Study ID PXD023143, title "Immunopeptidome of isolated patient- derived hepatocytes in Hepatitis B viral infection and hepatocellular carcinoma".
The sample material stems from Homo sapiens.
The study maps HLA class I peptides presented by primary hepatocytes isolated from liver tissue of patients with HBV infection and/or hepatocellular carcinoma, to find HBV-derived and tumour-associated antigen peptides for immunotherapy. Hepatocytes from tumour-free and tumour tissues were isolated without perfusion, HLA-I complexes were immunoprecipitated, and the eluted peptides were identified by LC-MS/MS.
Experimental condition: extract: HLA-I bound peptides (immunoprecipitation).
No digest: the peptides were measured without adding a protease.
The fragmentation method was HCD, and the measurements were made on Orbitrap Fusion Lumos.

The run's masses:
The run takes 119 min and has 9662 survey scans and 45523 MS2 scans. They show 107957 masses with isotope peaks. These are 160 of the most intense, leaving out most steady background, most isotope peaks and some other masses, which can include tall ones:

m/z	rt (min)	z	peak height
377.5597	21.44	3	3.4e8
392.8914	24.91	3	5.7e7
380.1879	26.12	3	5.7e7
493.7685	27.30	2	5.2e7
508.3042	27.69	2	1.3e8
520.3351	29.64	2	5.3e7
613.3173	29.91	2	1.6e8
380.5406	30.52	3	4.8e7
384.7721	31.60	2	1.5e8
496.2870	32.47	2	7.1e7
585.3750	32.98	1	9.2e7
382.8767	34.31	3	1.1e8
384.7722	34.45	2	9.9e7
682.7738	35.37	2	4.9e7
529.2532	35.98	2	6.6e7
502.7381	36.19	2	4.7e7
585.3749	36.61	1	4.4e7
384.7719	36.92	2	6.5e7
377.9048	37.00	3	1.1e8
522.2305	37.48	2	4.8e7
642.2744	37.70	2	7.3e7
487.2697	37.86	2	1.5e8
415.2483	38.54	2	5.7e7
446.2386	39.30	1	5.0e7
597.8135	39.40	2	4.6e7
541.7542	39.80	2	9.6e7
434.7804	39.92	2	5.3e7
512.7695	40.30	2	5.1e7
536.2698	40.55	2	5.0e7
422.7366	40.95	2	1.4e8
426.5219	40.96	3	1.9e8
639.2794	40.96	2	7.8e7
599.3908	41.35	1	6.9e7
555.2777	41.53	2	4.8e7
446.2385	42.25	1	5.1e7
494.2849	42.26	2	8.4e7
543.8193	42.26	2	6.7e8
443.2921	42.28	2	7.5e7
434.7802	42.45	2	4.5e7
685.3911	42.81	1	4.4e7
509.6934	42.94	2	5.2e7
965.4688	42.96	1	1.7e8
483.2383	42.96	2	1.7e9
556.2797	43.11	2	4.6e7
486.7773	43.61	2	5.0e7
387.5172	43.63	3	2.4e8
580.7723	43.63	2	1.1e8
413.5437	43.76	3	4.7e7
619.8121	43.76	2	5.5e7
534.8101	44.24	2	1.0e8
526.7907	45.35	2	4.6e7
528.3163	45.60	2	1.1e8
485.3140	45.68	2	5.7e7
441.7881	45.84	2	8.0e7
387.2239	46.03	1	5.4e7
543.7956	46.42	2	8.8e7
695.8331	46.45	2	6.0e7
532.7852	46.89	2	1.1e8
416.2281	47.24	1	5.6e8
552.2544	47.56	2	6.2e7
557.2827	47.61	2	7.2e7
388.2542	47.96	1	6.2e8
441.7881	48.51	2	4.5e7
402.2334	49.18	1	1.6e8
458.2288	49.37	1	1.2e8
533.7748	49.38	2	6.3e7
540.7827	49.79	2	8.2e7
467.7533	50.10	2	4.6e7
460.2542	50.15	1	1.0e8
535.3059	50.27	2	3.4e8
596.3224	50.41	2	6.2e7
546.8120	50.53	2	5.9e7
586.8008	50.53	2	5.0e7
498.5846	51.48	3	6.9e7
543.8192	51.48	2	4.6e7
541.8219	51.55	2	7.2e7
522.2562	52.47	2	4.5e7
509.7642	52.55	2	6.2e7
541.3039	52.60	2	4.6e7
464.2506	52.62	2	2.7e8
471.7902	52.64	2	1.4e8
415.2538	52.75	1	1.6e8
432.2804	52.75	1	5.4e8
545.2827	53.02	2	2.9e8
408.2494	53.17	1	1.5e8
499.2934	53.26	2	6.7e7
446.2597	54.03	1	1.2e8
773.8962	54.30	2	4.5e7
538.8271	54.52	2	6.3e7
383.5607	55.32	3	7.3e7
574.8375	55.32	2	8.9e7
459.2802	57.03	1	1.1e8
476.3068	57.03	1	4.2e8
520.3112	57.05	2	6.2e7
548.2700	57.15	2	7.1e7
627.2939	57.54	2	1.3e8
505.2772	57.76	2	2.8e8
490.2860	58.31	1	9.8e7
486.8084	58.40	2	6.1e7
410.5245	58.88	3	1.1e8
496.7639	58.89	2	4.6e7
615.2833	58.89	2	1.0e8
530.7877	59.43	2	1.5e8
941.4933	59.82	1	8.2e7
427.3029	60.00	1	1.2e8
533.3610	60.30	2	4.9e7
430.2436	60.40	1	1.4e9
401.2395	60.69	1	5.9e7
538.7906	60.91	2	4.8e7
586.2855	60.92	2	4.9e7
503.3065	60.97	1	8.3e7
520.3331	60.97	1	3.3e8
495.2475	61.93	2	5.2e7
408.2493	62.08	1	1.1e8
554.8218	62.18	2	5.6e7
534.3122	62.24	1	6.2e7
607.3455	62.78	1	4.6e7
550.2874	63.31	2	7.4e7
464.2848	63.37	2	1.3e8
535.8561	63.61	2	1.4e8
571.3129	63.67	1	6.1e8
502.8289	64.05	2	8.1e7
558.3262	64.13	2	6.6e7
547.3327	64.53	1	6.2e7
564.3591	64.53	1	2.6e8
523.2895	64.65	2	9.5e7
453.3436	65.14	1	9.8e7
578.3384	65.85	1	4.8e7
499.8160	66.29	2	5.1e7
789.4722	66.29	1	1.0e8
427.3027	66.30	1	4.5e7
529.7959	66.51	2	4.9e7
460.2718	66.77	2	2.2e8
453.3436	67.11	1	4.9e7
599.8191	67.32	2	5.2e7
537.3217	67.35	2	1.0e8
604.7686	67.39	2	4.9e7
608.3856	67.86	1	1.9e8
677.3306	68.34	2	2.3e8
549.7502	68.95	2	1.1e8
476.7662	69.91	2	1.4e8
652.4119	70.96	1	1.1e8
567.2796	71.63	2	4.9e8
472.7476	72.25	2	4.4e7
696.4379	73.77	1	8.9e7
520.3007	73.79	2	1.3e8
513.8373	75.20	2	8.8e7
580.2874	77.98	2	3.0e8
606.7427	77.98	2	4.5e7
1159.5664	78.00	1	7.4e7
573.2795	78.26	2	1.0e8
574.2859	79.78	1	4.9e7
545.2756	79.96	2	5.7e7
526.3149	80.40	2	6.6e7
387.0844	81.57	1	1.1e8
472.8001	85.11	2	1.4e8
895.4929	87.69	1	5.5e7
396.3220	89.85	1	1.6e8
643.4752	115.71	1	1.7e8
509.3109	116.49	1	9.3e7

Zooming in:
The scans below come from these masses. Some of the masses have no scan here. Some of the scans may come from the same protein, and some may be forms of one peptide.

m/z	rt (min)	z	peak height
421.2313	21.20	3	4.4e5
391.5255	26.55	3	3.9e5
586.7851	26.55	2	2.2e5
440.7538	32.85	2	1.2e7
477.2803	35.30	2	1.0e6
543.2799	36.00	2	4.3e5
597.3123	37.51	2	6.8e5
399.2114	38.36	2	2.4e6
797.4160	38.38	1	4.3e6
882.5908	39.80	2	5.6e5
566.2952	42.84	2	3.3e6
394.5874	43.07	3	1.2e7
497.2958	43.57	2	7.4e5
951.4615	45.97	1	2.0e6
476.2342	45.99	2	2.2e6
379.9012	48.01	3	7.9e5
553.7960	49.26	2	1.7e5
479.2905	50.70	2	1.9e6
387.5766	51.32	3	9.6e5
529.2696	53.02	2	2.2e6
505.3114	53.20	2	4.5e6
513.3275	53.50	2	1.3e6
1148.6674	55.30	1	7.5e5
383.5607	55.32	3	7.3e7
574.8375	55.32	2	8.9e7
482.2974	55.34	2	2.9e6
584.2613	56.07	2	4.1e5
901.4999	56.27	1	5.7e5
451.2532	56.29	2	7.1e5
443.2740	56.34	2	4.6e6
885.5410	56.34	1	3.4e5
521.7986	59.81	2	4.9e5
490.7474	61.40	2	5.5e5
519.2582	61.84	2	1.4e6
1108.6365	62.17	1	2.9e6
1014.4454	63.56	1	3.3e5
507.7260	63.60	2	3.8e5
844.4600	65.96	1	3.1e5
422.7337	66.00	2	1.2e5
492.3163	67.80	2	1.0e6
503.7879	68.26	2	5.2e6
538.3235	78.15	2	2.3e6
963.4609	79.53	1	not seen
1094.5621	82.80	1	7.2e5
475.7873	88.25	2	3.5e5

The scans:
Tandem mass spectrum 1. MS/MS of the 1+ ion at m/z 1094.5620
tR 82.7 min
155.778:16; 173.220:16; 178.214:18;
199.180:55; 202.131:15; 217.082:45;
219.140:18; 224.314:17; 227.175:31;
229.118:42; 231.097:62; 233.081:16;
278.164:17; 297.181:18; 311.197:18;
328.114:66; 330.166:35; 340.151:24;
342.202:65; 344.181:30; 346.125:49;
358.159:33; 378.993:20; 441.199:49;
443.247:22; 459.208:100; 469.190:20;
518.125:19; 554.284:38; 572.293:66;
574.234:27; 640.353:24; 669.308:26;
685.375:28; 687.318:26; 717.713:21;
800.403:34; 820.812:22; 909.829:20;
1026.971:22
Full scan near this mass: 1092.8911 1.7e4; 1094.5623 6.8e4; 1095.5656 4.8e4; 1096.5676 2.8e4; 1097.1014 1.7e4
First choice: SIEELDIIY (70%) / LLDTELDLY (20%)
More than one peptide fits the precursor and some of the fragments.
Identified fragments for the leading candidate:
  330.17 b3
  340.15 ELD-H2O internal
  342.20 LDI internal
  358.16 ELD internal
  441.20 b4-H2O
  459.21 b4
  554.28 b5-H2O
  572.29 b5
  669.31 b6-H2O
  687.32 b6
  800.40 b7

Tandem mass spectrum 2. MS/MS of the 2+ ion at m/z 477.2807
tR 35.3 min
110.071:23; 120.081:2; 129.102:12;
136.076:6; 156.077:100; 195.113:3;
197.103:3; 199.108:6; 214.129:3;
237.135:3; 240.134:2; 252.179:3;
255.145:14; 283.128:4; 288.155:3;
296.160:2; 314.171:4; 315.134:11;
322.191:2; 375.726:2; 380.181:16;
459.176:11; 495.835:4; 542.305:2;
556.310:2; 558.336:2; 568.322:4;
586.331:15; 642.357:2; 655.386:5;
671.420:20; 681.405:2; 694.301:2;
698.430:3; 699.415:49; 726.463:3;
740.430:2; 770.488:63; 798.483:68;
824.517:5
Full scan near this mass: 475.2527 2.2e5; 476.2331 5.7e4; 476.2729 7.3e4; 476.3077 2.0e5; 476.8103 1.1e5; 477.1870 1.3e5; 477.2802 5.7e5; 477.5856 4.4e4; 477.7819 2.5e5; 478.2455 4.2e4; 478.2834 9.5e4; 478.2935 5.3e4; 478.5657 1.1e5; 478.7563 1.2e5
First choice: GRLASTLVH (99%)
Identified fragments:
  110.07 imm. H
  156.08 y1
  197.10 b2-NH3
  214.13 b2
  237.14 y2-H2O
  255.15 y2
  556.31 y5
  558.34 a6
  568.32 b6-H2O
  586.33 b6
  671.42 a7
  681.41 b7-H2O
  699.42 b7
  740.43 y7
  770.49 a8
  798.48 b8

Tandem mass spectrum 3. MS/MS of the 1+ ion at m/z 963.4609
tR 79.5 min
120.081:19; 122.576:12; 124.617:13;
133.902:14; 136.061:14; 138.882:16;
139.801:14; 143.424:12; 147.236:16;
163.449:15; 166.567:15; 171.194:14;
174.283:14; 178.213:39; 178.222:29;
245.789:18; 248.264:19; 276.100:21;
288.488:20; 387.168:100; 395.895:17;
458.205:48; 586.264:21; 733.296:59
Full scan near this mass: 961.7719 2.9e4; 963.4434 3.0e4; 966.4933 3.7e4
First choice: [-17.0265]-QQFAQM[+15.9949]LV (99%)
Identified fragments:
  120.08 imm. F
  276.10 QM[+15.9949] internal
  387.17 b3
  458.21 b4
  586.26 b5
  733.30 b6

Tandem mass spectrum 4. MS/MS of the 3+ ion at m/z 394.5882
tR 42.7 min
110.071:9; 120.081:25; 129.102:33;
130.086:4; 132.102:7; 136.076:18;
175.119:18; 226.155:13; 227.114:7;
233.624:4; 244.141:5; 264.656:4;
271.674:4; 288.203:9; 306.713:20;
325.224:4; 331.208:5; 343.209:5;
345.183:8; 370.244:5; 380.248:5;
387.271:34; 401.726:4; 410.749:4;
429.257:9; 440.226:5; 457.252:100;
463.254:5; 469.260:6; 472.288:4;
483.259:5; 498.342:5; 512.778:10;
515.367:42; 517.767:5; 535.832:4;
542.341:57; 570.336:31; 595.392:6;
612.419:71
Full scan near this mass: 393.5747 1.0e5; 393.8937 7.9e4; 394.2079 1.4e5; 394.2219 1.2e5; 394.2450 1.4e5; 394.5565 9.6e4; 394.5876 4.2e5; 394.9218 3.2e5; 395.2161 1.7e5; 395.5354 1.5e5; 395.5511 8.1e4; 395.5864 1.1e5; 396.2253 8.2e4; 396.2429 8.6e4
First choice: SRVNIPKVLR (99%)
Identified fragments:
  175.12 y1
  226.16 PK internal
  227.11 b2-NH3
  244.14 b2
  288.20 y2
  306.71 y5++
  325.22 PKV internal
  343.21 b3
  370.24 y3-NH3
  387.27 y3
  429.26 a4
  440.23 b4-NH3
  457.25 b4
  498.34 y4-NH3
  515.37 y4
  542.34 a5
  570.34 b5
  595.39 y5-NH3
  612.42 y5

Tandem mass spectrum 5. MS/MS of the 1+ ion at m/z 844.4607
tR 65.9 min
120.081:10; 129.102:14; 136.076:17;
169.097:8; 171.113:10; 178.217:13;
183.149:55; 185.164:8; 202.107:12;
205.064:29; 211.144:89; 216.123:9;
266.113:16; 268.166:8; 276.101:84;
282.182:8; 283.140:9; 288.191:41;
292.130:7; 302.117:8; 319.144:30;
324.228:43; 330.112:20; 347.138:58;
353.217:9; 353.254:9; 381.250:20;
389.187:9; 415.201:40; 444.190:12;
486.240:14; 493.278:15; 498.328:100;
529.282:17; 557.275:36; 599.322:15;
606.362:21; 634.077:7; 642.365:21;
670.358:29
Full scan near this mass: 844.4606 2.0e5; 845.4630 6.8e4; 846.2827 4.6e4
First choice: GM[+15.9949]AAPIIGV (99%)
Identified fragments:
  205.06 b2
  276.10 b3
  282.18 API internal
  283.14 b4-CH4SO
  288.19 y3
  319.14 a4
  324.23 PII internal
  347.14 b4
  353.22 AAPI internal
  381.25 PIIG internal
  444.19 b5
  493.28 b6-CH4SO
  498.33 y5
  529.28 a6
  557.28 b6
  606.36 b7-CH4SO
  642.37 a7
  670.36 b7

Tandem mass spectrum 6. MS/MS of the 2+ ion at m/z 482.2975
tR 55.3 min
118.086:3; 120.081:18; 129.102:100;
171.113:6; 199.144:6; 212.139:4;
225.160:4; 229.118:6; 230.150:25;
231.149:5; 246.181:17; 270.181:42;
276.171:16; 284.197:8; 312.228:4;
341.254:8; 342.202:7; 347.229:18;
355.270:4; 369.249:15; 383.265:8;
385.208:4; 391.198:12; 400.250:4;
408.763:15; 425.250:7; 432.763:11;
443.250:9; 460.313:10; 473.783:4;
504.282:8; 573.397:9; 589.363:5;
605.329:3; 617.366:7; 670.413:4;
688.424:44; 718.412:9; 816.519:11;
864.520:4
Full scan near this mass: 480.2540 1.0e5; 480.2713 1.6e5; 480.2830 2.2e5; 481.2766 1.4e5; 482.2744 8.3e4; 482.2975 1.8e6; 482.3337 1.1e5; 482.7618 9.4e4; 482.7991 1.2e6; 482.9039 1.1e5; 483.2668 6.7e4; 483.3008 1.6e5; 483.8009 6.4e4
First choice: FKDIITKV (99%)
Identified fragments:
  118.09 y1
  120.08 imm. F
  212.14 TK-H2O internal
  229.12 DI internal
  230.15 TK internal
  246.18 y2
  276.17 b2
  342.20 DII internal
  347.23 y3
  391.20 b3
  400.25 y7-NH3++
  408.76 y7++
  443.25 DIIT internal
  460.31 y4
  473.78 parent-NH3++
  504.28 b4
  573.40 y5
  617.37 b5
  670.41 y6-H2O
  688.42 y6
  718.41 b6
  816.52 y7

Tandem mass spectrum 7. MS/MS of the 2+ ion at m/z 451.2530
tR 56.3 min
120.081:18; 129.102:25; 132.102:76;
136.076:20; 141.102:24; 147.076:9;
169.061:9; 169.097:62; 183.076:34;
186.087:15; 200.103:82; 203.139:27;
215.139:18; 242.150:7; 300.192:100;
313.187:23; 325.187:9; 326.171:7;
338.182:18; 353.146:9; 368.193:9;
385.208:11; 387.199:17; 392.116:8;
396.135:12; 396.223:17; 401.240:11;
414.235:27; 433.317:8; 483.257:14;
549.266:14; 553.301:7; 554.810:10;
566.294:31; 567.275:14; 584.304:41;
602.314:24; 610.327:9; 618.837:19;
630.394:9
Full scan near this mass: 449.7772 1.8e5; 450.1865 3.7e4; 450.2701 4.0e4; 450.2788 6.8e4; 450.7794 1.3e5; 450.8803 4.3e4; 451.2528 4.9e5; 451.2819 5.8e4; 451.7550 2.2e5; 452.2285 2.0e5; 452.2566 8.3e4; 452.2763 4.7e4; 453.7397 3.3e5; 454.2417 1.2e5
First choice: AQLTSTPAI (99%)
Identified fragments:
  132.10 y1
  141.10 PA-CO internal
  169.10 PA internal
  183.08 b2-NH3
  200.10 b2
  203.14 y2
  215.14 LT internal
  242.15 QL internal
  300.19 y3
  313.19 b3
  396.22 b4-H2O
  401.24 y4
  414.24 b4
  483.26 b5-H2O
  584.30 b6-H2O
  602.31 b6

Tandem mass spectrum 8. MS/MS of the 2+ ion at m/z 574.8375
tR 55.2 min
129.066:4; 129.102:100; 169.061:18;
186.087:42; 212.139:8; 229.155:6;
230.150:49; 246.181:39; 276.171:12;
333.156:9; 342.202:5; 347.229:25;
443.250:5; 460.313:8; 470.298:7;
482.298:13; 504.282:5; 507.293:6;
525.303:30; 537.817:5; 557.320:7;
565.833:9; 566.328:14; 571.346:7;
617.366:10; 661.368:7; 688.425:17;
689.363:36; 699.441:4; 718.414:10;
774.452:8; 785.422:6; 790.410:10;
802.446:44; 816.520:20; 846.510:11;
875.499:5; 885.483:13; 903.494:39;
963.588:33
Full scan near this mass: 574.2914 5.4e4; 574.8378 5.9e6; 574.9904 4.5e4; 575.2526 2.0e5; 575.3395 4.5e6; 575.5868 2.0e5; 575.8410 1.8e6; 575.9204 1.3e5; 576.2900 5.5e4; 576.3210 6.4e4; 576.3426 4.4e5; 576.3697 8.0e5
Relative to scan 6, the neutral mass is about 185.08 Da heavier. The peaks in common include scan 6's y2, y3, y4, y6 and y7. Moved by the same mass: that scan's b4 to 689.36 (b6 here), b5 to 802.45 (b7 here), b6 to 903.49 (b8 here).
First choice: GQFKDIITKV (99%)
Identified fragments:
  169.06 b2-NH3
  186.09 b2
  212.14 TK-H2O internal
  229.16 y2-NH3
  230.15 TK internal
  246.18 y2
  276.17 FK internal
  333.16 b3
  342.20 DII internal
  347.23 y3
  443.25 b8-H2O++
  460.31 y4
  470.30 KDII internal
  482.30 y8++
  504.28 FKDI internal
  507.29 b9-H2O++
  537.82 y9-NH3++
  565.83 parent-H2O++
  566.33 parent-NH3++
  661.37 a6
  688.43 y6
  689.36 b6
  774.45 a7
  785.42 b7-NH3
  802.45 b7
  816.52 y7
  875.50 a8
  885.48 b8-H2O
  903.49 b8
  963.59 y8

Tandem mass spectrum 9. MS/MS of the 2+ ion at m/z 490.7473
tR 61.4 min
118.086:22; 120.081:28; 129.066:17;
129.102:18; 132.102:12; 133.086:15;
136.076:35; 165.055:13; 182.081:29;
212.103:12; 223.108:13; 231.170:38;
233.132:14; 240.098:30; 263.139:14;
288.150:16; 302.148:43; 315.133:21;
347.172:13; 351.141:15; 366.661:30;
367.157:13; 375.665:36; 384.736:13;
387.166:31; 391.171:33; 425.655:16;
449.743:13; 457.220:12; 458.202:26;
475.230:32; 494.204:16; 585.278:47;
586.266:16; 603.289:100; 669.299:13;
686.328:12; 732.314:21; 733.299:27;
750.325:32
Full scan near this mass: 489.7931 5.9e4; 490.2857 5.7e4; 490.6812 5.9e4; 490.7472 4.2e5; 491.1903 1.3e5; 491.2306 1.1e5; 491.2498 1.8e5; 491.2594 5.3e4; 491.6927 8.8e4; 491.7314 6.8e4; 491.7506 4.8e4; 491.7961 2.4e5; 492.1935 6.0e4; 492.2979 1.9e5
Compared with scan 3, the neutral mass is about 17.03 Da heavier. Shifted by that mass: that scan's b4 to 475.23, b5 to 603.29, b6 to 750.33.
First choice: QQFAQM[+15.9949]LV (99%)
Identified fragments:
  118.09 y1
  120.08 imm. F
  231.17 y2
  240.10 b2-NH3
  347.17 QFA internal
  387.17 b3-NH3
  457.22 b4-H2O
  458.20 b4-NH3
  475.23 b4
  494.20 FAQM[+15.9949] internal
  585.28 b5-H2O
  586.27 b5-NH3
  603.29 b5
  686.33 b6-CH4SO
  732.31 b6-H2O
  733.30 b6-NH3
  750.33 b6

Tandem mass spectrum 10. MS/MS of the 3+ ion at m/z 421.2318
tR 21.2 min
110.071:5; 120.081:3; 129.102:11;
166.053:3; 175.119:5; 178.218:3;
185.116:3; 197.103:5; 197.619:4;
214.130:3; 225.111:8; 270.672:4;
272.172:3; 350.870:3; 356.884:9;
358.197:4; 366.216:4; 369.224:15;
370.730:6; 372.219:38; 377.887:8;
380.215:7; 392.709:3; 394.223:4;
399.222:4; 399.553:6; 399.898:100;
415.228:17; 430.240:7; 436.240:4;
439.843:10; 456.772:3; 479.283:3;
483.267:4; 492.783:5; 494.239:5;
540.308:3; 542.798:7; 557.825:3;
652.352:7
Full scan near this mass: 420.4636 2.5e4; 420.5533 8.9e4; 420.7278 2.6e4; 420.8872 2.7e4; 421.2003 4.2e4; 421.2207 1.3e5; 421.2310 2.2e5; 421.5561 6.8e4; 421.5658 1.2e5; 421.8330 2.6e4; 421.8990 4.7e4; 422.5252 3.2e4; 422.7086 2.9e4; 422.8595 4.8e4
First choice: GRIGREVATRM[+15.9949] (90%)
Identified fragments:
  166.05 y1
  197.10 b2-NH3
  214.13 b2
  270.67 b5++
  399.90 parent-CH4SO+++
  415.23 parent-H2O+++
  430.24 y4-CH4SO
  494.24 y4
  540.31 b10-NH3++
  652.35 b6-NH3

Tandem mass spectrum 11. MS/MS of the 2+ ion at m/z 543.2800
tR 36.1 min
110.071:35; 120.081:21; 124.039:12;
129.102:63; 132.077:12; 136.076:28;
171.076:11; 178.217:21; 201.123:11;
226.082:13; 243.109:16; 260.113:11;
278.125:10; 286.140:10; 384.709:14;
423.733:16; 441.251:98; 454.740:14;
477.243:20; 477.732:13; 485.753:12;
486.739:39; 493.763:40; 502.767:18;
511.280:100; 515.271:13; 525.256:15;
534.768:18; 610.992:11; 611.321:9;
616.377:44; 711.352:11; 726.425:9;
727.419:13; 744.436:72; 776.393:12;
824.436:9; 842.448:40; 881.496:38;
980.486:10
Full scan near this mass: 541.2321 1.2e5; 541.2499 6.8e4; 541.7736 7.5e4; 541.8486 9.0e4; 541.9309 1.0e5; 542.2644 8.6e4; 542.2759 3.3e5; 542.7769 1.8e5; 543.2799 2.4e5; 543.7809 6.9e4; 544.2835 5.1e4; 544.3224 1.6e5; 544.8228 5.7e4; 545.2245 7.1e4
First choice: GM[+15.9949]HQNTLRI (99%)
Identified fragments:
  110.07 imm. H
  278.13 b3-CH4SO
  441.25 y7++
  477.73 b8++
  511.28 parent-CH4SO++
  534.77 parent-NH3++
  616.38 y5
  726.43 y6-H2O
  744.44 y6
  881.50 y7

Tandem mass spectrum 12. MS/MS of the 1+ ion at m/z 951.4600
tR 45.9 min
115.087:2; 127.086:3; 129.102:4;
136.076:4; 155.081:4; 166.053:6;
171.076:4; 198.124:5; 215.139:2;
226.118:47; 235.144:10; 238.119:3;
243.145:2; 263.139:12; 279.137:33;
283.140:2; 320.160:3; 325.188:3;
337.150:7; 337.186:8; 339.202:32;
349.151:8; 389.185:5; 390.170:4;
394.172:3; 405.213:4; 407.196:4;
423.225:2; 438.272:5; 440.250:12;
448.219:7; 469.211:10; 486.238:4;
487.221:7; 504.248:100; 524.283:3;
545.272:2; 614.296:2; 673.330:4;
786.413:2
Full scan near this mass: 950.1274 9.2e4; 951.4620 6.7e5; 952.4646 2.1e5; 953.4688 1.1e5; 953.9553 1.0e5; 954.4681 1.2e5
First choice: VYGQPQLM[+15.9949] (99%)
Identified fragments:
  136.08 imm. Y
  166.05 y1
  198.12 QP-CO internal
  215.14 y2-CH4SO
  226.12 QP internal
  235.14 a2
  263.14 b2
  279.14 y2
  283.14 GQP internal
  320.16 b3
  339.20 PQL internal
  349.15 YGQ internal
  389.19 y3-H2O
  407.20 y3
  440.25 y4-CH4SO
  448.22 b4
  486.24 y4-H2O
  487.22 y4-NH3
  504.25 y4
  545.27 b5
  673.33 b6
  786.41 b7

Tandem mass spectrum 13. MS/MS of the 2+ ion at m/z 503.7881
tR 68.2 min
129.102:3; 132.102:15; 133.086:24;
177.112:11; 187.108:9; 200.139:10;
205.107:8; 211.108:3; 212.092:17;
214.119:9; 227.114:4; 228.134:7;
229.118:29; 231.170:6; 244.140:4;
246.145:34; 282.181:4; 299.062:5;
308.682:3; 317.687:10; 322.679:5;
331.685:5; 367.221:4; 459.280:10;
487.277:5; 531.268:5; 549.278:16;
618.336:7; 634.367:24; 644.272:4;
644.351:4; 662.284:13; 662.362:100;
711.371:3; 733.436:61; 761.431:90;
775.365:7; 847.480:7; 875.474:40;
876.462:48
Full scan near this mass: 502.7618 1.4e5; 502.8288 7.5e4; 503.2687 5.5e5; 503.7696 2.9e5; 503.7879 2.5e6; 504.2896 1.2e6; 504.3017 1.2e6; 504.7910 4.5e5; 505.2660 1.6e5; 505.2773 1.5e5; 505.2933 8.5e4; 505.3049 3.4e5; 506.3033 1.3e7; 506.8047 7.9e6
First choice: SRFGTLVNL (99%)
Identified fragments:
  132.10 y1
  214.12 VN internal
  227.11 b2-NH3
  228.13 y2-H2O
  229.12 y2-NH3
  244.14 b2
  246.15 y2
  322.68 b6-H2O++
  331.69 b6++
  531.27 b5-H2O
  549.28 b5
  634.37 a6
  644.35 b6-H2O
  662.36 b6
  733.44 a7
  761.43 b7
  847.48 a8
  875.47 b8

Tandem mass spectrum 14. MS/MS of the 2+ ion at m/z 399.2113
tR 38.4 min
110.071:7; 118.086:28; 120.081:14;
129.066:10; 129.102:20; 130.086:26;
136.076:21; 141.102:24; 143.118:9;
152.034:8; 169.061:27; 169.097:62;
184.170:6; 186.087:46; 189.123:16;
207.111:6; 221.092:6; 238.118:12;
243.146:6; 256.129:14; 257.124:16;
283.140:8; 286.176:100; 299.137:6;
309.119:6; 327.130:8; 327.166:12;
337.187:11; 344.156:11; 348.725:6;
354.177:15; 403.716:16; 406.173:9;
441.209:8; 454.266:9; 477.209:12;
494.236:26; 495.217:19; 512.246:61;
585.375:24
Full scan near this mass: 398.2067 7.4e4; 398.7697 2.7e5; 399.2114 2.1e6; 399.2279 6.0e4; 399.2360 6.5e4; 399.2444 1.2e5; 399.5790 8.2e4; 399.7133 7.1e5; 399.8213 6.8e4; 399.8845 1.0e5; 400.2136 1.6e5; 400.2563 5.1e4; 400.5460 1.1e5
First choice: GQASPAPAV (99%)
Identified fragments:
  118.09 y1
  141.10 PA-CO internal
  169.06 b2-NH3
  169.10 PA internal
  186.09 b2
  189.12 y2
  238.12 ASP-H2O internal
  256.13 ASP internal
  257.12 b3
  286.18 y3
  327.13 b4-NH3
  327.17 ASPA internal
  337.19 PAPA internal
  344.16 b4
  441.21 b5
  454.27 y5
  494.24 b6-H2O
  495.22 b6-NH3
  512.25 b6

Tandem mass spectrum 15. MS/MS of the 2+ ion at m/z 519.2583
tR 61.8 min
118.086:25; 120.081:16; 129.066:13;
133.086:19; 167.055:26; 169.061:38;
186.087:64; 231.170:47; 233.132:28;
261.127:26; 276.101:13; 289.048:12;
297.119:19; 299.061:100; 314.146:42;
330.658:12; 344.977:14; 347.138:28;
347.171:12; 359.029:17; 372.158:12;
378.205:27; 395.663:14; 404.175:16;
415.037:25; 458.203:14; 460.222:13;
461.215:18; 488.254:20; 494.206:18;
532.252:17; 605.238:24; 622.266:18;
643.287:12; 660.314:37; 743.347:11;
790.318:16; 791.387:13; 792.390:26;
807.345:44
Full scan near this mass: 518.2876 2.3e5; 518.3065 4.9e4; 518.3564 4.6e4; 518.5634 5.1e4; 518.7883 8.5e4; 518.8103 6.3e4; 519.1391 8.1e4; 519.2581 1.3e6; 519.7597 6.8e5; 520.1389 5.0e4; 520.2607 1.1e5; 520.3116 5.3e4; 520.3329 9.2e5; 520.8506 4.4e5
Relative to scan 9, the neutral mass is about 57.02 Da heavier. Recurring here: scan 9's y1 and y2. Shifted by that mass: scan 9's b4 to 532.25 (b5 here), b5 to 660.31 (b6 here), b6 to 807.35 (b7 here).
First choice: GQQFAQM[+15.9949]LV (99%)
Identified fragments:
  118.09 y1
  120.08 imm. F
  169.06 b2-NH3
  186.09 b2
  231.17 y2
  233.13 M[+15.9949]L-CO internal
  261.13 M[+15.9949]L internal
  276.10 QM[+15.9949] internal
  297.12 b3-NH3
  314.15 b3
  347.14 AQM[+15.9949] internal
  347.17 QFA internal
  378.21 y3
  460.22 AQM[+15.9949]L internal
  461.22 b4
  488.25 y4-H2O
  494.21 FAQM[+15.9949] internal
  532.25 b5
  643.29 b6-NH3
  660.31 b6
  743.35 b7-CH4SO
  790.32 b7-NH3
  807.35 b7

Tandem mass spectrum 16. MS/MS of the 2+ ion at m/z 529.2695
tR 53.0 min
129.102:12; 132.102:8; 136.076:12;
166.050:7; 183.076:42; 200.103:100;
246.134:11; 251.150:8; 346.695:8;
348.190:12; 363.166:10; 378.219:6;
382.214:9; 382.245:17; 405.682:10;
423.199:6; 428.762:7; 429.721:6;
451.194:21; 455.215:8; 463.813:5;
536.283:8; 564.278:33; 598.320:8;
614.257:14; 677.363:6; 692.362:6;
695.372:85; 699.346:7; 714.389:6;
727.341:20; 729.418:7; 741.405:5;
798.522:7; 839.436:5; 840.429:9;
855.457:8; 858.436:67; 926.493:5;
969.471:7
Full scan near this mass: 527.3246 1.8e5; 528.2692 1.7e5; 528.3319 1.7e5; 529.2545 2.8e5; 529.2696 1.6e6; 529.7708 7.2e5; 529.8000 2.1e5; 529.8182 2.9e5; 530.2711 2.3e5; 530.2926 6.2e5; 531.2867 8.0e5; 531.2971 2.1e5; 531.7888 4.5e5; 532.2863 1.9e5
First choice: AQYPSEHLI (99%)
Identified fragments:
  132.10 y1
  136.08 imm. Y
  183.08 b2-NH3
  200.10 b2
  251.15 HL internal
  348.19 y6++
  363.17 b3
  382.25 y3
  429.72 y7++
  451.19 PSEH internal
  564.28 PSEHL internal
  598.32 y5
  677.36 y6-H2O
  695.37 y6
  840.43 y7-H2O
  858.44 y7
  969.47 y8-NH3

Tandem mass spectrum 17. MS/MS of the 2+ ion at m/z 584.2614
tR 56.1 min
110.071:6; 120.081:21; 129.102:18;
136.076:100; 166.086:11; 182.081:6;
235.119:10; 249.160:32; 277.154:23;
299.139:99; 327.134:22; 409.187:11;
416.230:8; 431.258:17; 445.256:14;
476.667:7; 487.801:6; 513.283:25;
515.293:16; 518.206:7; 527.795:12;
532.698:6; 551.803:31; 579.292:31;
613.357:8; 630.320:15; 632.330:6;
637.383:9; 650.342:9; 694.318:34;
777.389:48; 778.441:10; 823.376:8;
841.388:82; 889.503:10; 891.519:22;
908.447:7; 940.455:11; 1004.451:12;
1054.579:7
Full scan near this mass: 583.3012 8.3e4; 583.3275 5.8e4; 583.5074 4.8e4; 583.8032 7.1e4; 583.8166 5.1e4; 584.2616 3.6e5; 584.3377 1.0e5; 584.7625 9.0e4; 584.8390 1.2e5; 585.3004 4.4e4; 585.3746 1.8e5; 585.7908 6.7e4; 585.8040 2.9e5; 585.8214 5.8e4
First choice: YYFDGISRM[+15.9949] (99%)
Identified fragments:
  120.08 imm. F
  136.08 imm. Y
  299.14 a2
  327.13 b2
  409.19 y3
  515.29 y5-CH4SO
  579.29 y5
  630.32 y6-CH4SO
  694.32 y6
  777.39 y7-CH4SO
  823.38 y7-H2O
  841.39 y7
  940.46 y8-CH4SO
  1004.45 y8

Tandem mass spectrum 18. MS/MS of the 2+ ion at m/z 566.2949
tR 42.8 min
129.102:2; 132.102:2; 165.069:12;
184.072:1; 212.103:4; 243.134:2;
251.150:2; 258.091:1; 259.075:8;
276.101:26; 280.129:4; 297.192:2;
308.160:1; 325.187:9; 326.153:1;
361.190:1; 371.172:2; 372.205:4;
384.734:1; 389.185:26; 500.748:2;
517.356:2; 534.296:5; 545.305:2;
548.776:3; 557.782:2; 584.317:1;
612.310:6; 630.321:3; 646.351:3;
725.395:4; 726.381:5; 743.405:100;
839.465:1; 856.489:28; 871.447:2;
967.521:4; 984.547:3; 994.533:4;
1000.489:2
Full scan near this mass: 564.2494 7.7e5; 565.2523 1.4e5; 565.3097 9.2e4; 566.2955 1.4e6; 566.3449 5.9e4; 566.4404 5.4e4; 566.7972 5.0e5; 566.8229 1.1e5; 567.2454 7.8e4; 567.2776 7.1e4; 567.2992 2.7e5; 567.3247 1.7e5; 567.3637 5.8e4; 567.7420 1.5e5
First choice: M[+15.9949]QLPTRQEI (99%)
Identified fragments:
  132.10 y1
  212.10 b2-CH4SO
  243.13 y2-H2O
  258.09 b2-H2O
  259.08 b2-NH3
  276.10 b2
  325.19 b3-CH4SO
  361.19 a3
  371.17 b3-H2O
  372.21 y6++
  389.19 b3
  500.75 b8++
  534.30 parent-CH4SO++
  545.31 y4
  557.78 parent-NH3++
  612.31 PTRQE internal
  646.35 y5
  725.40 y6-H2O
  726.38 y6-NH3
  743.41 y6
  839.47 y7-NH3
  856.49 y7
  871.45 b7
  967.52 y8-NH3
  984.55 y8
  1000.49 b8

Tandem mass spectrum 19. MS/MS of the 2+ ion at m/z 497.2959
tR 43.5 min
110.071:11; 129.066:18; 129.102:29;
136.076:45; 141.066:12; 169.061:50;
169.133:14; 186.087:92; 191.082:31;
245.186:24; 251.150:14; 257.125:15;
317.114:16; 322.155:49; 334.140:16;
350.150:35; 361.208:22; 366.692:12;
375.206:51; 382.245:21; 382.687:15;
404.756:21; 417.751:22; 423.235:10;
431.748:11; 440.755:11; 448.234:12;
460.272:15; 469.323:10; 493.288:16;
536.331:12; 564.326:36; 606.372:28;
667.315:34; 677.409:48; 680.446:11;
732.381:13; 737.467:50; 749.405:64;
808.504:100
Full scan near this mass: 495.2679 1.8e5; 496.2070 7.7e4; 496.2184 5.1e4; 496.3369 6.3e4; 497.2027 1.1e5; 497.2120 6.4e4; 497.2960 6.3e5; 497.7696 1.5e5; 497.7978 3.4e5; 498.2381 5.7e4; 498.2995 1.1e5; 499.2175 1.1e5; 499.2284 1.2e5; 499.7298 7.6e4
First choice: GQAGGKLHII (99%)
Identified fragments:
  110.07 imm. H
  129.07 AG internal
  169.06 b2-NH3
  186.09 b2
  245.19 y2
  251.15 LH internal
  257.13 b3
  366.69 b8-NH3++
  375.21 b8++
  382.25 y3
  404.76 y8++
  423.24 b9-NH3++
  431.75 b9++
  460.27 y9-NH3++
  680.45 y6
  732.38 b8-NH3
  737.47 y7
  749.41 b8
  808.50 y8

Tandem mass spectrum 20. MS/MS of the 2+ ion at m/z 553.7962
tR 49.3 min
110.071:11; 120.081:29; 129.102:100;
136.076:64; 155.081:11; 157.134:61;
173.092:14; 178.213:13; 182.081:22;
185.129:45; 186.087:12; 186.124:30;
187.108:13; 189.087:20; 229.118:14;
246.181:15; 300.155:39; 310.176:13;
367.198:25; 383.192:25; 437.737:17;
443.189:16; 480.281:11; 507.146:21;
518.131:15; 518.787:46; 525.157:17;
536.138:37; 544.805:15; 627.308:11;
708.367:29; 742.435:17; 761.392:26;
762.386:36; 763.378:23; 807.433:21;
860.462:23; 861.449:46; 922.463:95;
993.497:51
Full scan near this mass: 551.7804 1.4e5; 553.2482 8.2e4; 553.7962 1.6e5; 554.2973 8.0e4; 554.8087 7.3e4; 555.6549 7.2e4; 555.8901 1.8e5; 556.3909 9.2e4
First choice: LADVNNIGKY (99%)
Identified fragments:
  136.08 imm. Y
  157.13 a2
  182.08 y1
  185.13 b2
  186.12 GK internal
  300.16 b3
  310.18 y2
  367.20 y3
  443.19 DVNN internal
  480.28 y4
  627.31 b6
  708.37 y6
  807.43 y7
  922.46 y8
  993.50 y9

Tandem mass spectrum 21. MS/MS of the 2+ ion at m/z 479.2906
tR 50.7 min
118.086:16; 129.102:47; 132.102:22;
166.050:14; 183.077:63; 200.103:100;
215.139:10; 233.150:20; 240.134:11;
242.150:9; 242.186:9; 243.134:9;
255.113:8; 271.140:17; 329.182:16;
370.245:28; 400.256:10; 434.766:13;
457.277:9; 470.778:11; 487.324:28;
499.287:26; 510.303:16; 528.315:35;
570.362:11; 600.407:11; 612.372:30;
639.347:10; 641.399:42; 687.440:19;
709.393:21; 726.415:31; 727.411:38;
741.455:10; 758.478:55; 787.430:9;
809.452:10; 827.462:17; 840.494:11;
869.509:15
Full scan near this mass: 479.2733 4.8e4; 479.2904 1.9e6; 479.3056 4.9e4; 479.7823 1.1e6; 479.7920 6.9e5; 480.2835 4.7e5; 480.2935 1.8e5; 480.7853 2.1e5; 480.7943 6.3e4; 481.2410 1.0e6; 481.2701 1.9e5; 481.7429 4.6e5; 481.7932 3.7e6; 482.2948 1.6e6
First choice: AQASIKQLV (99%)
Identified fragments:
  118.09 y1
  183.08 b2-NH3
  200.10 b2
  242.15 QL internal
  242.19 IK internal
  271.14 b3
  370.25 IKQ internal
  400.26 ASIK internal
  434.77 y8-H2O++
  457.28 SIKQ internal
  470.78 parent-NH3++
  487.32 y4
  600.41 y5
  687.44 y6
  709.39 b7-H2O
  727.41 b7
  741.46 y7-NH3
  758.48 y7
  840.49 b8
  869.51 y8-NH3

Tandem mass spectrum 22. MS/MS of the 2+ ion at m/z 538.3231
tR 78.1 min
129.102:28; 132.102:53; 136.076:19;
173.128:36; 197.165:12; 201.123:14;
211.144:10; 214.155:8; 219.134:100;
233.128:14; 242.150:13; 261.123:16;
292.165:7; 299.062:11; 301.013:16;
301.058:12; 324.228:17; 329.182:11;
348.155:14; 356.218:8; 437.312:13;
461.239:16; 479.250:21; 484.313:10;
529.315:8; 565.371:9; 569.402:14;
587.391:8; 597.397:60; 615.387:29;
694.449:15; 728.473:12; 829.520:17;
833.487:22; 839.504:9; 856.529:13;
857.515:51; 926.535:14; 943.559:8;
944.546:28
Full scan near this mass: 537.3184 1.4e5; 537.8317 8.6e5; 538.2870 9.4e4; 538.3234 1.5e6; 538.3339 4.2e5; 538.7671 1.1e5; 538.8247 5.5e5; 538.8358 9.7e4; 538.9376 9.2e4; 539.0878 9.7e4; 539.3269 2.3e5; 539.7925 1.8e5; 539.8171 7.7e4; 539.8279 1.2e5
First choice: KILELPYSI (99%)
Identified fragments:
  132.10 y1
  136.08 imm. Y
  201.12 y2-H2O
  211.14 LP internal
  219.13 y2
  233.13 PY-CO internal
  261.12 PY internal
  348.16 PYS internal
  356.22 ILE internal
  461.24 y4-H2O
  479.25 y4
  484.31 b4
  529.32 parent-H2O++
  569.40 a5
  597.40 b5
  694.45 b6
  829.52 a7
  839.50 b7-H2O
  857.52 b7
  926.54 b8-H2O
  944.55 b8

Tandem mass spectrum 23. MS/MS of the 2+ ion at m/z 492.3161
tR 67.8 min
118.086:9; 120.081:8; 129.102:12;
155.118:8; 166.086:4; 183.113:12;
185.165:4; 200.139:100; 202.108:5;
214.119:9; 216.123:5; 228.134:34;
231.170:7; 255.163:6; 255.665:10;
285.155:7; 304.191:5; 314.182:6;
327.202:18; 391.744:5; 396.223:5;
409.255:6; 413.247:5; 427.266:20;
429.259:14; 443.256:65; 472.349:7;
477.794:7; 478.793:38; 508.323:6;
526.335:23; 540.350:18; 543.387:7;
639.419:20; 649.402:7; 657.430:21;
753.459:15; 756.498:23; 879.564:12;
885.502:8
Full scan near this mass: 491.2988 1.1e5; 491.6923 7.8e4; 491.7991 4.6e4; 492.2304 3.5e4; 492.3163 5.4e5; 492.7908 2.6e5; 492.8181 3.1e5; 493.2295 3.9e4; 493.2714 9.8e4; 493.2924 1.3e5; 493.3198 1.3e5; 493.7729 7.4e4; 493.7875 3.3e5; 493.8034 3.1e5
First choice: NLVNAKLLV (95%)
Identified fragments:
  118.09 y1
  200.14 a2
  214.12 VN internal
  228.13 b2
  231.17 y2
  285.16 VNA internal
  314.18 NAK internal
  327.20 b3
  413.25 VNAK internal
  427.27 NAKL internal
  472.35 y4
  543.39 y5
  657.43 y6
  753.46 b7
  756.50 y7

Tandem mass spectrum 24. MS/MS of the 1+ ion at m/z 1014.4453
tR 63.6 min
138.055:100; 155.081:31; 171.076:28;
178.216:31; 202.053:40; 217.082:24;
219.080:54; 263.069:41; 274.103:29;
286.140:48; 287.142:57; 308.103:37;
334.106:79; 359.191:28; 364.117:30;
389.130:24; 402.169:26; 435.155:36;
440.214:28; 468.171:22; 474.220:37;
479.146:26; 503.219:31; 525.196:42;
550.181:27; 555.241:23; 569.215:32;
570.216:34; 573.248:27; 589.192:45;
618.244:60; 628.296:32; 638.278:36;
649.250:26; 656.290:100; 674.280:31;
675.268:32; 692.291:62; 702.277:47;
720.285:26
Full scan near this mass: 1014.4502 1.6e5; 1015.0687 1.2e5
First choice: AM[+15.9949]DTDGLLY (99%)
Identified fragments:
  155.08 b2-CH4SO
  219.08 b2
  274.10 TDG internal
  286.14 DGL internal
  334.11 b3
  364.12 M[+15.9949]DT internal
  389.13 DTDG internal
  435.16 b4
  479.15 M[+15.9949]DTD internal
  550.18 b5
  589.19 b6-H2O
  656.29 b7-CH4SO
  692.29 a7
  702.28 b7-H2O
  720.29 b7

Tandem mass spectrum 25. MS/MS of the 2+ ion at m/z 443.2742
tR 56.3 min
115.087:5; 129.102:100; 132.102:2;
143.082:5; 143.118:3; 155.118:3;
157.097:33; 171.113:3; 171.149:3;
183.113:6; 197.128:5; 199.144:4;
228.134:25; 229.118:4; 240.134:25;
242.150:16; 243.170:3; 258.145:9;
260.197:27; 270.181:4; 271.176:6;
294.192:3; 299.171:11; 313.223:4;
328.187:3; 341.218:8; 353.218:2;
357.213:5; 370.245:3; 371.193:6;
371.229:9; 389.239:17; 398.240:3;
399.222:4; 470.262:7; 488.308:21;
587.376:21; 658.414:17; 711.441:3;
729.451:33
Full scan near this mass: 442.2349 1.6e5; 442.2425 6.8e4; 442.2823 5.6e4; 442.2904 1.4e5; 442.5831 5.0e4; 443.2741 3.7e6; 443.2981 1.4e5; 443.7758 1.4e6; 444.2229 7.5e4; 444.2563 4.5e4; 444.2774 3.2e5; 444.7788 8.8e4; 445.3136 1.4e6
First choice: GVAAVVEKI (99%)
Identified fragments:
  115.09 AA-CO internal
  129.10 a2
  132.10 y1
  143.08 AA internal
  143.12 VA-CO internal
  157.10 b2
  171.11 VA internal
  171.15 VV-CO internal
  199.14 VV internal
  228.13 b3
  229.12 VE internal
  240.13 EK-H2O internal
  242.15 VAA internal
  243.17 y2-NH3
  258.15 EK internal
  260.20 y2
  270.18 AVV internal
  271.18 a4
  294.19 y5++
  299.17 b4
  328.19 VVE internal
  341.22 VAAV internal
  357.21 VEK internal
  370.25 a5
  371.23 y3-H2O
  389.24 y3
  398.24 b5
  399.22 AVVE internal
  488.31 y4
  587.38 y5
  658.41 y6
  711.44 y7-H2O
  729.45 y7

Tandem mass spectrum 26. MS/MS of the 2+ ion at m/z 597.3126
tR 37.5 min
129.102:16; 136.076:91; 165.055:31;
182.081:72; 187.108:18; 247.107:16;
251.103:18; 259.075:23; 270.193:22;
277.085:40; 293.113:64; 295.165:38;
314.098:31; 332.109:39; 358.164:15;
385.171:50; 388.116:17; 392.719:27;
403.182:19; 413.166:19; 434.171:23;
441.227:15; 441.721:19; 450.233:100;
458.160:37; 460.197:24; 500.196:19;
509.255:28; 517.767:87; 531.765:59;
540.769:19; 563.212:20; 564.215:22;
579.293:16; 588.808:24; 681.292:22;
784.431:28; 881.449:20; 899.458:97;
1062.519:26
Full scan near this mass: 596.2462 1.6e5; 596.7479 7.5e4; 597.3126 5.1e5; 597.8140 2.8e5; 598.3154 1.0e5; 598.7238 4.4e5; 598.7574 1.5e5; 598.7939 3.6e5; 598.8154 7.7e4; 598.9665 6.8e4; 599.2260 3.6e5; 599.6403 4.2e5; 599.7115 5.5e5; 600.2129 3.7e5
First choice: RIKEQEDYI (98%)
Identified fragments:
  136.08 imm. Y
  270.19 b2
  295.17 y2
  392.72 b6++
  441.23 b7-H2O++
  441.72 b7-NH3++
  450.23 b7++
  531.77 b8++
  784.43 b6
  881.45 b7-H2O
  899.46 b7
  1062.52 b8

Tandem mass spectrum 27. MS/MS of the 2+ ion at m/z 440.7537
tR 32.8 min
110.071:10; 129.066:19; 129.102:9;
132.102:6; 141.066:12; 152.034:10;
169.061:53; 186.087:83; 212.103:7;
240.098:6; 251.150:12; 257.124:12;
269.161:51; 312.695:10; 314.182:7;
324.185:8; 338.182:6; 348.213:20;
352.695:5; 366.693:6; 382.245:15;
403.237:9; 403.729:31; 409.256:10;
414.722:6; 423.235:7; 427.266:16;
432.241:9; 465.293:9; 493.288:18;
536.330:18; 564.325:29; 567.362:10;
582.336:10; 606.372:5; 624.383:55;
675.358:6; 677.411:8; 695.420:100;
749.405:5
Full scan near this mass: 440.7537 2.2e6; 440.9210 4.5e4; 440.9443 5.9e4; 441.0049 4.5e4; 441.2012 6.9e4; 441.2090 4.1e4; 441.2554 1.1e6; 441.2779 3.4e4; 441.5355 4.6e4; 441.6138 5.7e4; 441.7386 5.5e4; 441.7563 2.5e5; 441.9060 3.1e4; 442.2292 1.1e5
Compared with scan 19, this peptide measures about 113.08 Da lighter. The peaks in common include that scan's b2, b3 and b8. Shifted by that mass: that scan's y2 to 132.10 (y1 here), y3 to 269.16 (y2 here), y6 to 567.36 (y5 here), y7 to 624.38 (y6 here), y8 to 695.42 (y7 here).
First choice: GQAGGKLHI (99%)
Identified fragments:
  110.07 imm. H
  129.07 AG internal
  132.10 y1
  169.06 b2-NH3
  186.09 b2
  240.10 b3-NH3
  251.15 y2-H2O
  257.12 b3
  269.16 y2
  312.70 y6++
  314.18 AGGK internal
  348.21 y7++
  366.69 b8-NH3++
  382.25 y3
  403.73 y8-NH3++
  432.24 parent-NH3++
  567.36 y5
  624.38 y6
  695.42 y7
  749.41 b8

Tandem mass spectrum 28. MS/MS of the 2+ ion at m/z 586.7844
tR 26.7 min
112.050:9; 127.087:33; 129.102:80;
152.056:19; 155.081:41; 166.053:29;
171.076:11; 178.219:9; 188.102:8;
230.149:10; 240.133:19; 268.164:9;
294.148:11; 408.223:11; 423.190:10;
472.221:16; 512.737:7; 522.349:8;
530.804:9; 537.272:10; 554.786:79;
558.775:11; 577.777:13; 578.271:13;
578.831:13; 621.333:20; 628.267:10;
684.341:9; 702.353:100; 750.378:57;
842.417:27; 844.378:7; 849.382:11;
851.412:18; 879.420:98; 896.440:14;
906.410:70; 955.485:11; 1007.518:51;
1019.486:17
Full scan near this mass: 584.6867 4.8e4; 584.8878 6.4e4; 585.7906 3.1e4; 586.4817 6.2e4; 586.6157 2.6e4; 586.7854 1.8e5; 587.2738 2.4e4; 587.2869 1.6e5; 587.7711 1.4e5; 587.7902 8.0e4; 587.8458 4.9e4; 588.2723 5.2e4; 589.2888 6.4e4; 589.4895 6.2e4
First choice: YRTSIEEKM[+15.9949] (90%)
Identified fragments:
  166.05 y1
  230.15 y2-CH4SO
  294.15 y2
  423.19 y3
  554.79 parent-CH4SO++
  577.78 parent-H2O++
  578.27 parent-NH3++
  621.33 b5
  750.38 b6
  879.42 b7
  1007.52 b8

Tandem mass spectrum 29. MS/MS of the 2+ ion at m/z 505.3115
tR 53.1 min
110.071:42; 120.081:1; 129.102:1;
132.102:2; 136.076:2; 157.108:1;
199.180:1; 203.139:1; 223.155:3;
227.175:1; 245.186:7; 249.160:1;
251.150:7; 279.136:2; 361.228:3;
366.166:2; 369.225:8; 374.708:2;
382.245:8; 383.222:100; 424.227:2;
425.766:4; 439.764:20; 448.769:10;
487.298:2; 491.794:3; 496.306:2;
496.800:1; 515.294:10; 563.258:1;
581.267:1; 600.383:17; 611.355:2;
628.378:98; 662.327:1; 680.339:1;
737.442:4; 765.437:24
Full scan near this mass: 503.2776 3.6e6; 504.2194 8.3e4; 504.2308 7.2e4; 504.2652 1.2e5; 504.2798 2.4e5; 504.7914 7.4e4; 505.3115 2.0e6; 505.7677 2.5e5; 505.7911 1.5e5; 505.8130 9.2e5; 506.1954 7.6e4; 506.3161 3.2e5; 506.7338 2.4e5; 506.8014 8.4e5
First choice: RVTSAIHLI (99%)
Identified fragments:
  110.07 imm. H
  132.10 y1
  223.16 IH-CO internal
  227.18 y2-H2O
  245.19 y2
  251.15 IH internal
  374.71 b7-NH3++
  382.25 y3
  383.22 b7++
  439.76 b8++
  487.30 a5
  496.31 parent-H2O++
  496.80 parent-NH3++
  515.29 b5
  600.38 a6
  611.36 b6-NH3
  628.38 b6
  737.44 a7
  765.44 b7

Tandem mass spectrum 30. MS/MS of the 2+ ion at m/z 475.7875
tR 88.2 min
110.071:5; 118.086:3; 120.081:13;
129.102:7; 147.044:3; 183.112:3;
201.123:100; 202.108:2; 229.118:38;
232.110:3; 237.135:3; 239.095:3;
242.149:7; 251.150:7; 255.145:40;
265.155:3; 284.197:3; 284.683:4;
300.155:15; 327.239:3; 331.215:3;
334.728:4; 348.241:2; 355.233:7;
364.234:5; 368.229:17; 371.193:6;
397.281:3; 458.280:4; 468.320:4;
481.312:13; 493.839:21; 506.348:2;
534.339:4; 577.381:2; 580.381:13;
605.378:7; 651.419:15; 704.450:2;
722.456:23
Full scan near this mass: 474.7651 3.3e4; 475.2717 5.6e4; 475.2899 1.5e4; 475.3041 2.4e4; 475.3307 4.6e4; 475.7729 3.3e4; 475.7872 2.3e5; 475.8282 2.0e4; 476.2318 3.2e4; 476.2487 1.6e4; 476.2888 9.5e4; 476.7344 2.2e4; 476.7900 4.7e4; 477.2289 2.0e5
First choice: DLAAVILHV (99%)
Identified fragments:
  110.07 imm. H
  118.09 y1
  201.12 a2
  229.12 b2
  237.14 y2-H2O
  242.15 AAV internal
  251.15 LH internal
  255.15 y2
  284.20 AVI internal
  300.16 b3
  355.23 LAAV internal
  364.23 ILH internal
  368.23 y3
  371.19 b4
  397.28 AVIL internal
  481.31 y4
  580.38 y5
  651.42 y6
  722.46 y7

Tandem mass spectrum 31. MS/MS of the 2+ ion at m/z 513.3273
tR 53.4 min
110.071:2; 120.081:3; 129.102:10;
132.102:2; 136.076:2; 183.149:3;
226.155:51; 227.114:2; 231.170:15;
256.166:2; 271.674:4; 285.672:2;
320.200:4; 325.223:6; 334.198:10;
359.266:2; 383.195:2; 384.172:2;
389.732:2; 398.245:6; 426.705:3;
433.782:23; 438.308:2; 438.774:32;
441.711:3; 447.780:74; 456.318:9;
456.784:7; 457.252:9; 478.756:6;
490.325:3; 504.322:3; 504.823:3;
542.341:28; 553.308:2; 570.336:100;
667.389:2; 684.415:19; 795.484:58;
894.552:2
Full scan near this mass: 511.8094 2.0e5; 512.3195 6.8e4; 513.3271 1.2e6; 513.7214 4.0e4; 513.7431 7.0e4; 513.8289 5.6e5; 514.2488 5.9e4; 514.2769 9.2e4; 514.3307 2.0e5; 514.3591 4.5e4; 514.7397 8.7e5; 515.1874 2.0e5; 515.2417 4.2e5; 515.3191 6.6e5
Compared with scan 4, the neutral mass is about 156.10 Da lighter. The peaks in common include scan 4's b4 and b5. Shifted by that mass: scan 4's y2 to 132.10 (y1 here), y3 to 231.17 (y2 here), y4 to 359.27 (y3 here), y5 to 456.32 (y4 here).
First choice: SRVNIPKVL (99%)
Identified fragments:
  132.10 y1
  226.16 PK internal
  227.11 b2-NH3
  231.17 y2
  285.67 b5++
  325.22 PKV internal
  334.20 b6++
  359.27 y3
  389.73 b7-NH3++
  398.25 b7++
  438.31 y4-H2O
  438.77 b8-H2O++
  447.78 b8++
  456.32 y4
  457.25 b4
  504.32 parent-H2O++
  504.82 parent-H2O++ iso1
  542.34 a5
  553.31 b5-NH3
  570.34 b5
  667.39 b6
  795.48 b7
  894.55 b8

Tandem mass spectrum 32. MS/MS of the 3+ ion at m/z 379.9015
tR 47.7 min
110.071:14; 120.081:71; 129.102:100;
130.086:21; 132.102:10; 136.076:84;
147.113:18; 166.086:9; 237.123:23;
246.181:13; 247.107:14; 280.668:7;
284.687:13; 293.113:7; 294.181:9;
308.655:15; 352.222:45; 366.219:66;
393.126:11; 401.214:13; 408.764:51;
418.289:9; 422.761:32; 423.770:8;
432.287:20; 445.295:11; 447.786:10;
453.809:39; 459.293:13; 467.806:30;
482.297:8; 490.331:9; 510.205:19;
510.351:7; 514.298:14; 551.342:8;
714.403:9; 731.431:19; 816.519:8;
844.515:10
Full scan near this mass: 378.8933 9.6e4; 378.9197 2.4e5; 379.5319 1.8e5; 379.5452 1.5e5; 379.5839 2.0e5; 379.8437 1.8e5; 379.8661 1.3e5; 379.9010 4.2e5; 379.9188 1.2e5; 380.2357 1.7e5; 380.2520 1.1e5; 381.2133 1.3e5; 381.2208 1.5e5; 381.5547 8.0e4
First choice: RRIAAYLFK (99%)
Identified fragments:
  120.08 imm. F
  129.10 y1-H2O
  130.09 y1-NH3
  136.08 imm. Y
  147.11 y1
  284.69 b5++
  294.18 y2
  366.22 b6++
  422.76 b7++
  551.34 b5-NH3
  714.40 b6-NH3
  731.43 b6
  816.52 a7
  844.52 b7

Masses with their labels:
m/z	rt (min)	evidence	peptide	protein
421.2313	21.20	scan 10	GRIGREVATRM[+15.9949]	PHGDH
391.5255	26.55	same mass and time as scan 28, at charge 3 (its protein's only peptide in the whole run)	YRTSIEEKM[+15.9949]	RNF216 (rests on one peptide)
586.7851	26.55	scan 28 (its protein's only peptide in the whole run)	YRTSIEEKM[+15.9949]	RNF216 (rests on one peptide)
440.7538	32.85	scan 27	GQAGGKLHI	CLTC
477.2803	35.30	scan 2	GRLASTLVH	CLTC
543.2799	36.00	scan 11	GM[+15.9949]HQNTLRI	NMD3
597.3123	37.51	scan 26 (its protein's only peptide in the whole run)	RIKEQEDYI	CEP170 (or a close relative) (rests on one peptide)
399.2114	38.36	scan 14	GQASPAPAV	HK3
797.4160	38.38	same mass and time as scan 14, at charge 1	GQASPAPAV	HK3
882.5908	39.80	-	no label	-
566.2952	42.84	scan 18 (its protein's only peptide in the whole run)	M[+15.9949]QLPTRQEI	EIF3B (rests on one peptide)
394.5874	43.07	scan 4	SRVNIPKVLR	CLTC (or a close relative)
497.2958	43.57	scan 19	GQAGGKLHII	CLTC
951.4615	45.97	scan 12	VYGQPQLM[+15.9949]	CLTC
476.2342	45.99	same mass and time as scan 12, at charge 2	VYGQPQLM[+15.9949]	CLTC
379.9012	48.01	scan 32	RRIAAYLFK	CLTC
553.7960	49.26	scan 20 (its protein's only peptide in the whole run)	LADVNNIGKY	LAP3 (rests on one peptide)
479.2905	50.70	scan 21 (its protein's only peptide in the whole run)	AQASIKQLV	ENTR1 (rests on one peptide)
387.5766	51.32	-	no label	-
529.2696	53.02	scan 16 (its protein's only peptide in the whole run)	AQYPSEHLI	NISCH (rests on one peptide)
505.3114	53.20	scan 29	RVTSAIHLI	NMD3
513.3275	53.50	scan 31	SRVNIPKVL	CLTC (or a close relative)
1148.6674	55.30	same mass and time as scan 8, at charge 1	GQFKDIITKV	CLTC (or a close relative)
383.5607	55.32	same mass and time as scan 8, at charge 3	GQFKDIITKV	CLTC (or a close relative)
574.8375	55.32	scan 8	GQFKDIITKV	CLTC (or a close relative)
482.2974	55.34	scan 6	FKDIITKV	CLTC (or a close relative)
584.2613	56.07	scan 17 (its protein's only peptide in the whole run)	YYFDGISRM[+15.9949]	FBLN1 (rests on one peptide)
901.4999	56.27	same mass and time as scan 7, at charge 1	AQLTSTPAI	PRPF40A
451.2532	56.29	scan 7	AQLTSTPAI	PRPF40A
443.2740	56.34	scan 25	GVAAVVEKI	HK3
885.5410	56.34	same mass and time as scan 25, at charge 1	GVAAVVEKI	HK3
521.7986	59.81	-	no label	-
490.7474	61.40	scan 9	QQFAQM[+15.9949]LV	CLTC
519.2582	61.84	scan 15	GQQFAQM[+15.9949]LV	CLTC
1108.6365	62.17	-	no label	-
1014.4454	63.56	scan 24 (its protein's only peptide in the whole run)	AM[+15.9949]DTDGLLY	FGF1 (rests on one peptide)
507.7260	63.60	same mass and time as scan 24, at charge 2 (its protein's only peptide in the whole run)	AM[+15.9949]DTDGLLY	FGF1 (rests on one peptide)
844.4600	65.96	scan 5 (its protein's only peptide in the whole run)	GM[+15.9949]AAPIIGV	SLC25A20 (rests on one peptide)
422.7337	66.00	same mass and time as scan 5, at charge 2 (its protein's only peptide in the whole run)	GM[+15.9949]AAPIIGV	SLC25A20 (rests on one peptide)
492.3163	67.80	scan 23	NLVNAKLLV	PHGDH
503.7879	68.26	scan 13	SRFGTLVNL	RBM26
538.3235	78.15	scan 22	KILELPYSI	TTC17
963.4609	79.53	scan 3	[-17.0265]-QQFAQM[+15.9949]LV	CLTC
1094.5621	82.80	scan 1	SIEELDIIY (uncertain)	-
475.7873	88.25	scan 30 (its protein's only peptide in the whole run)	DLAAVILHV	CCL28 (rests on one peptide)

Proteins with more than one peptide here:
- Scans 2, 3, 4, 6, 8, 9, 12, 15, 19, 27, 31 and 32: 11 peptides of Clathrin heavy chain 1 (CLTC, Q00610). These scans cover residues 222-231, 529-537, 1225-1233, 1341-1350, 1389-1398, 1508-1516 and 1633-1640 of its 1675 residues. 4 of the peptides could also come from a close relative.
- Scans 10 and 23: 2 peptides of D-3-phosphoglycerate dehydrogenase (PHGDH, O43175). These scans cover residues 154-164 and 389-397 of its 533 residues.
- Scans 11 and 29: 2 peptides of 60S ribosomal export protein NMD3 (NMD3, Q96D46). These scans cover residues 180-188 and 276-284 of its 503 residues.
- Scans 14 and 25: 2 peptides of Hexokinase-3 (HK3, P52790). These scans cover residues 64-72 and 843-851 of its 923 residues.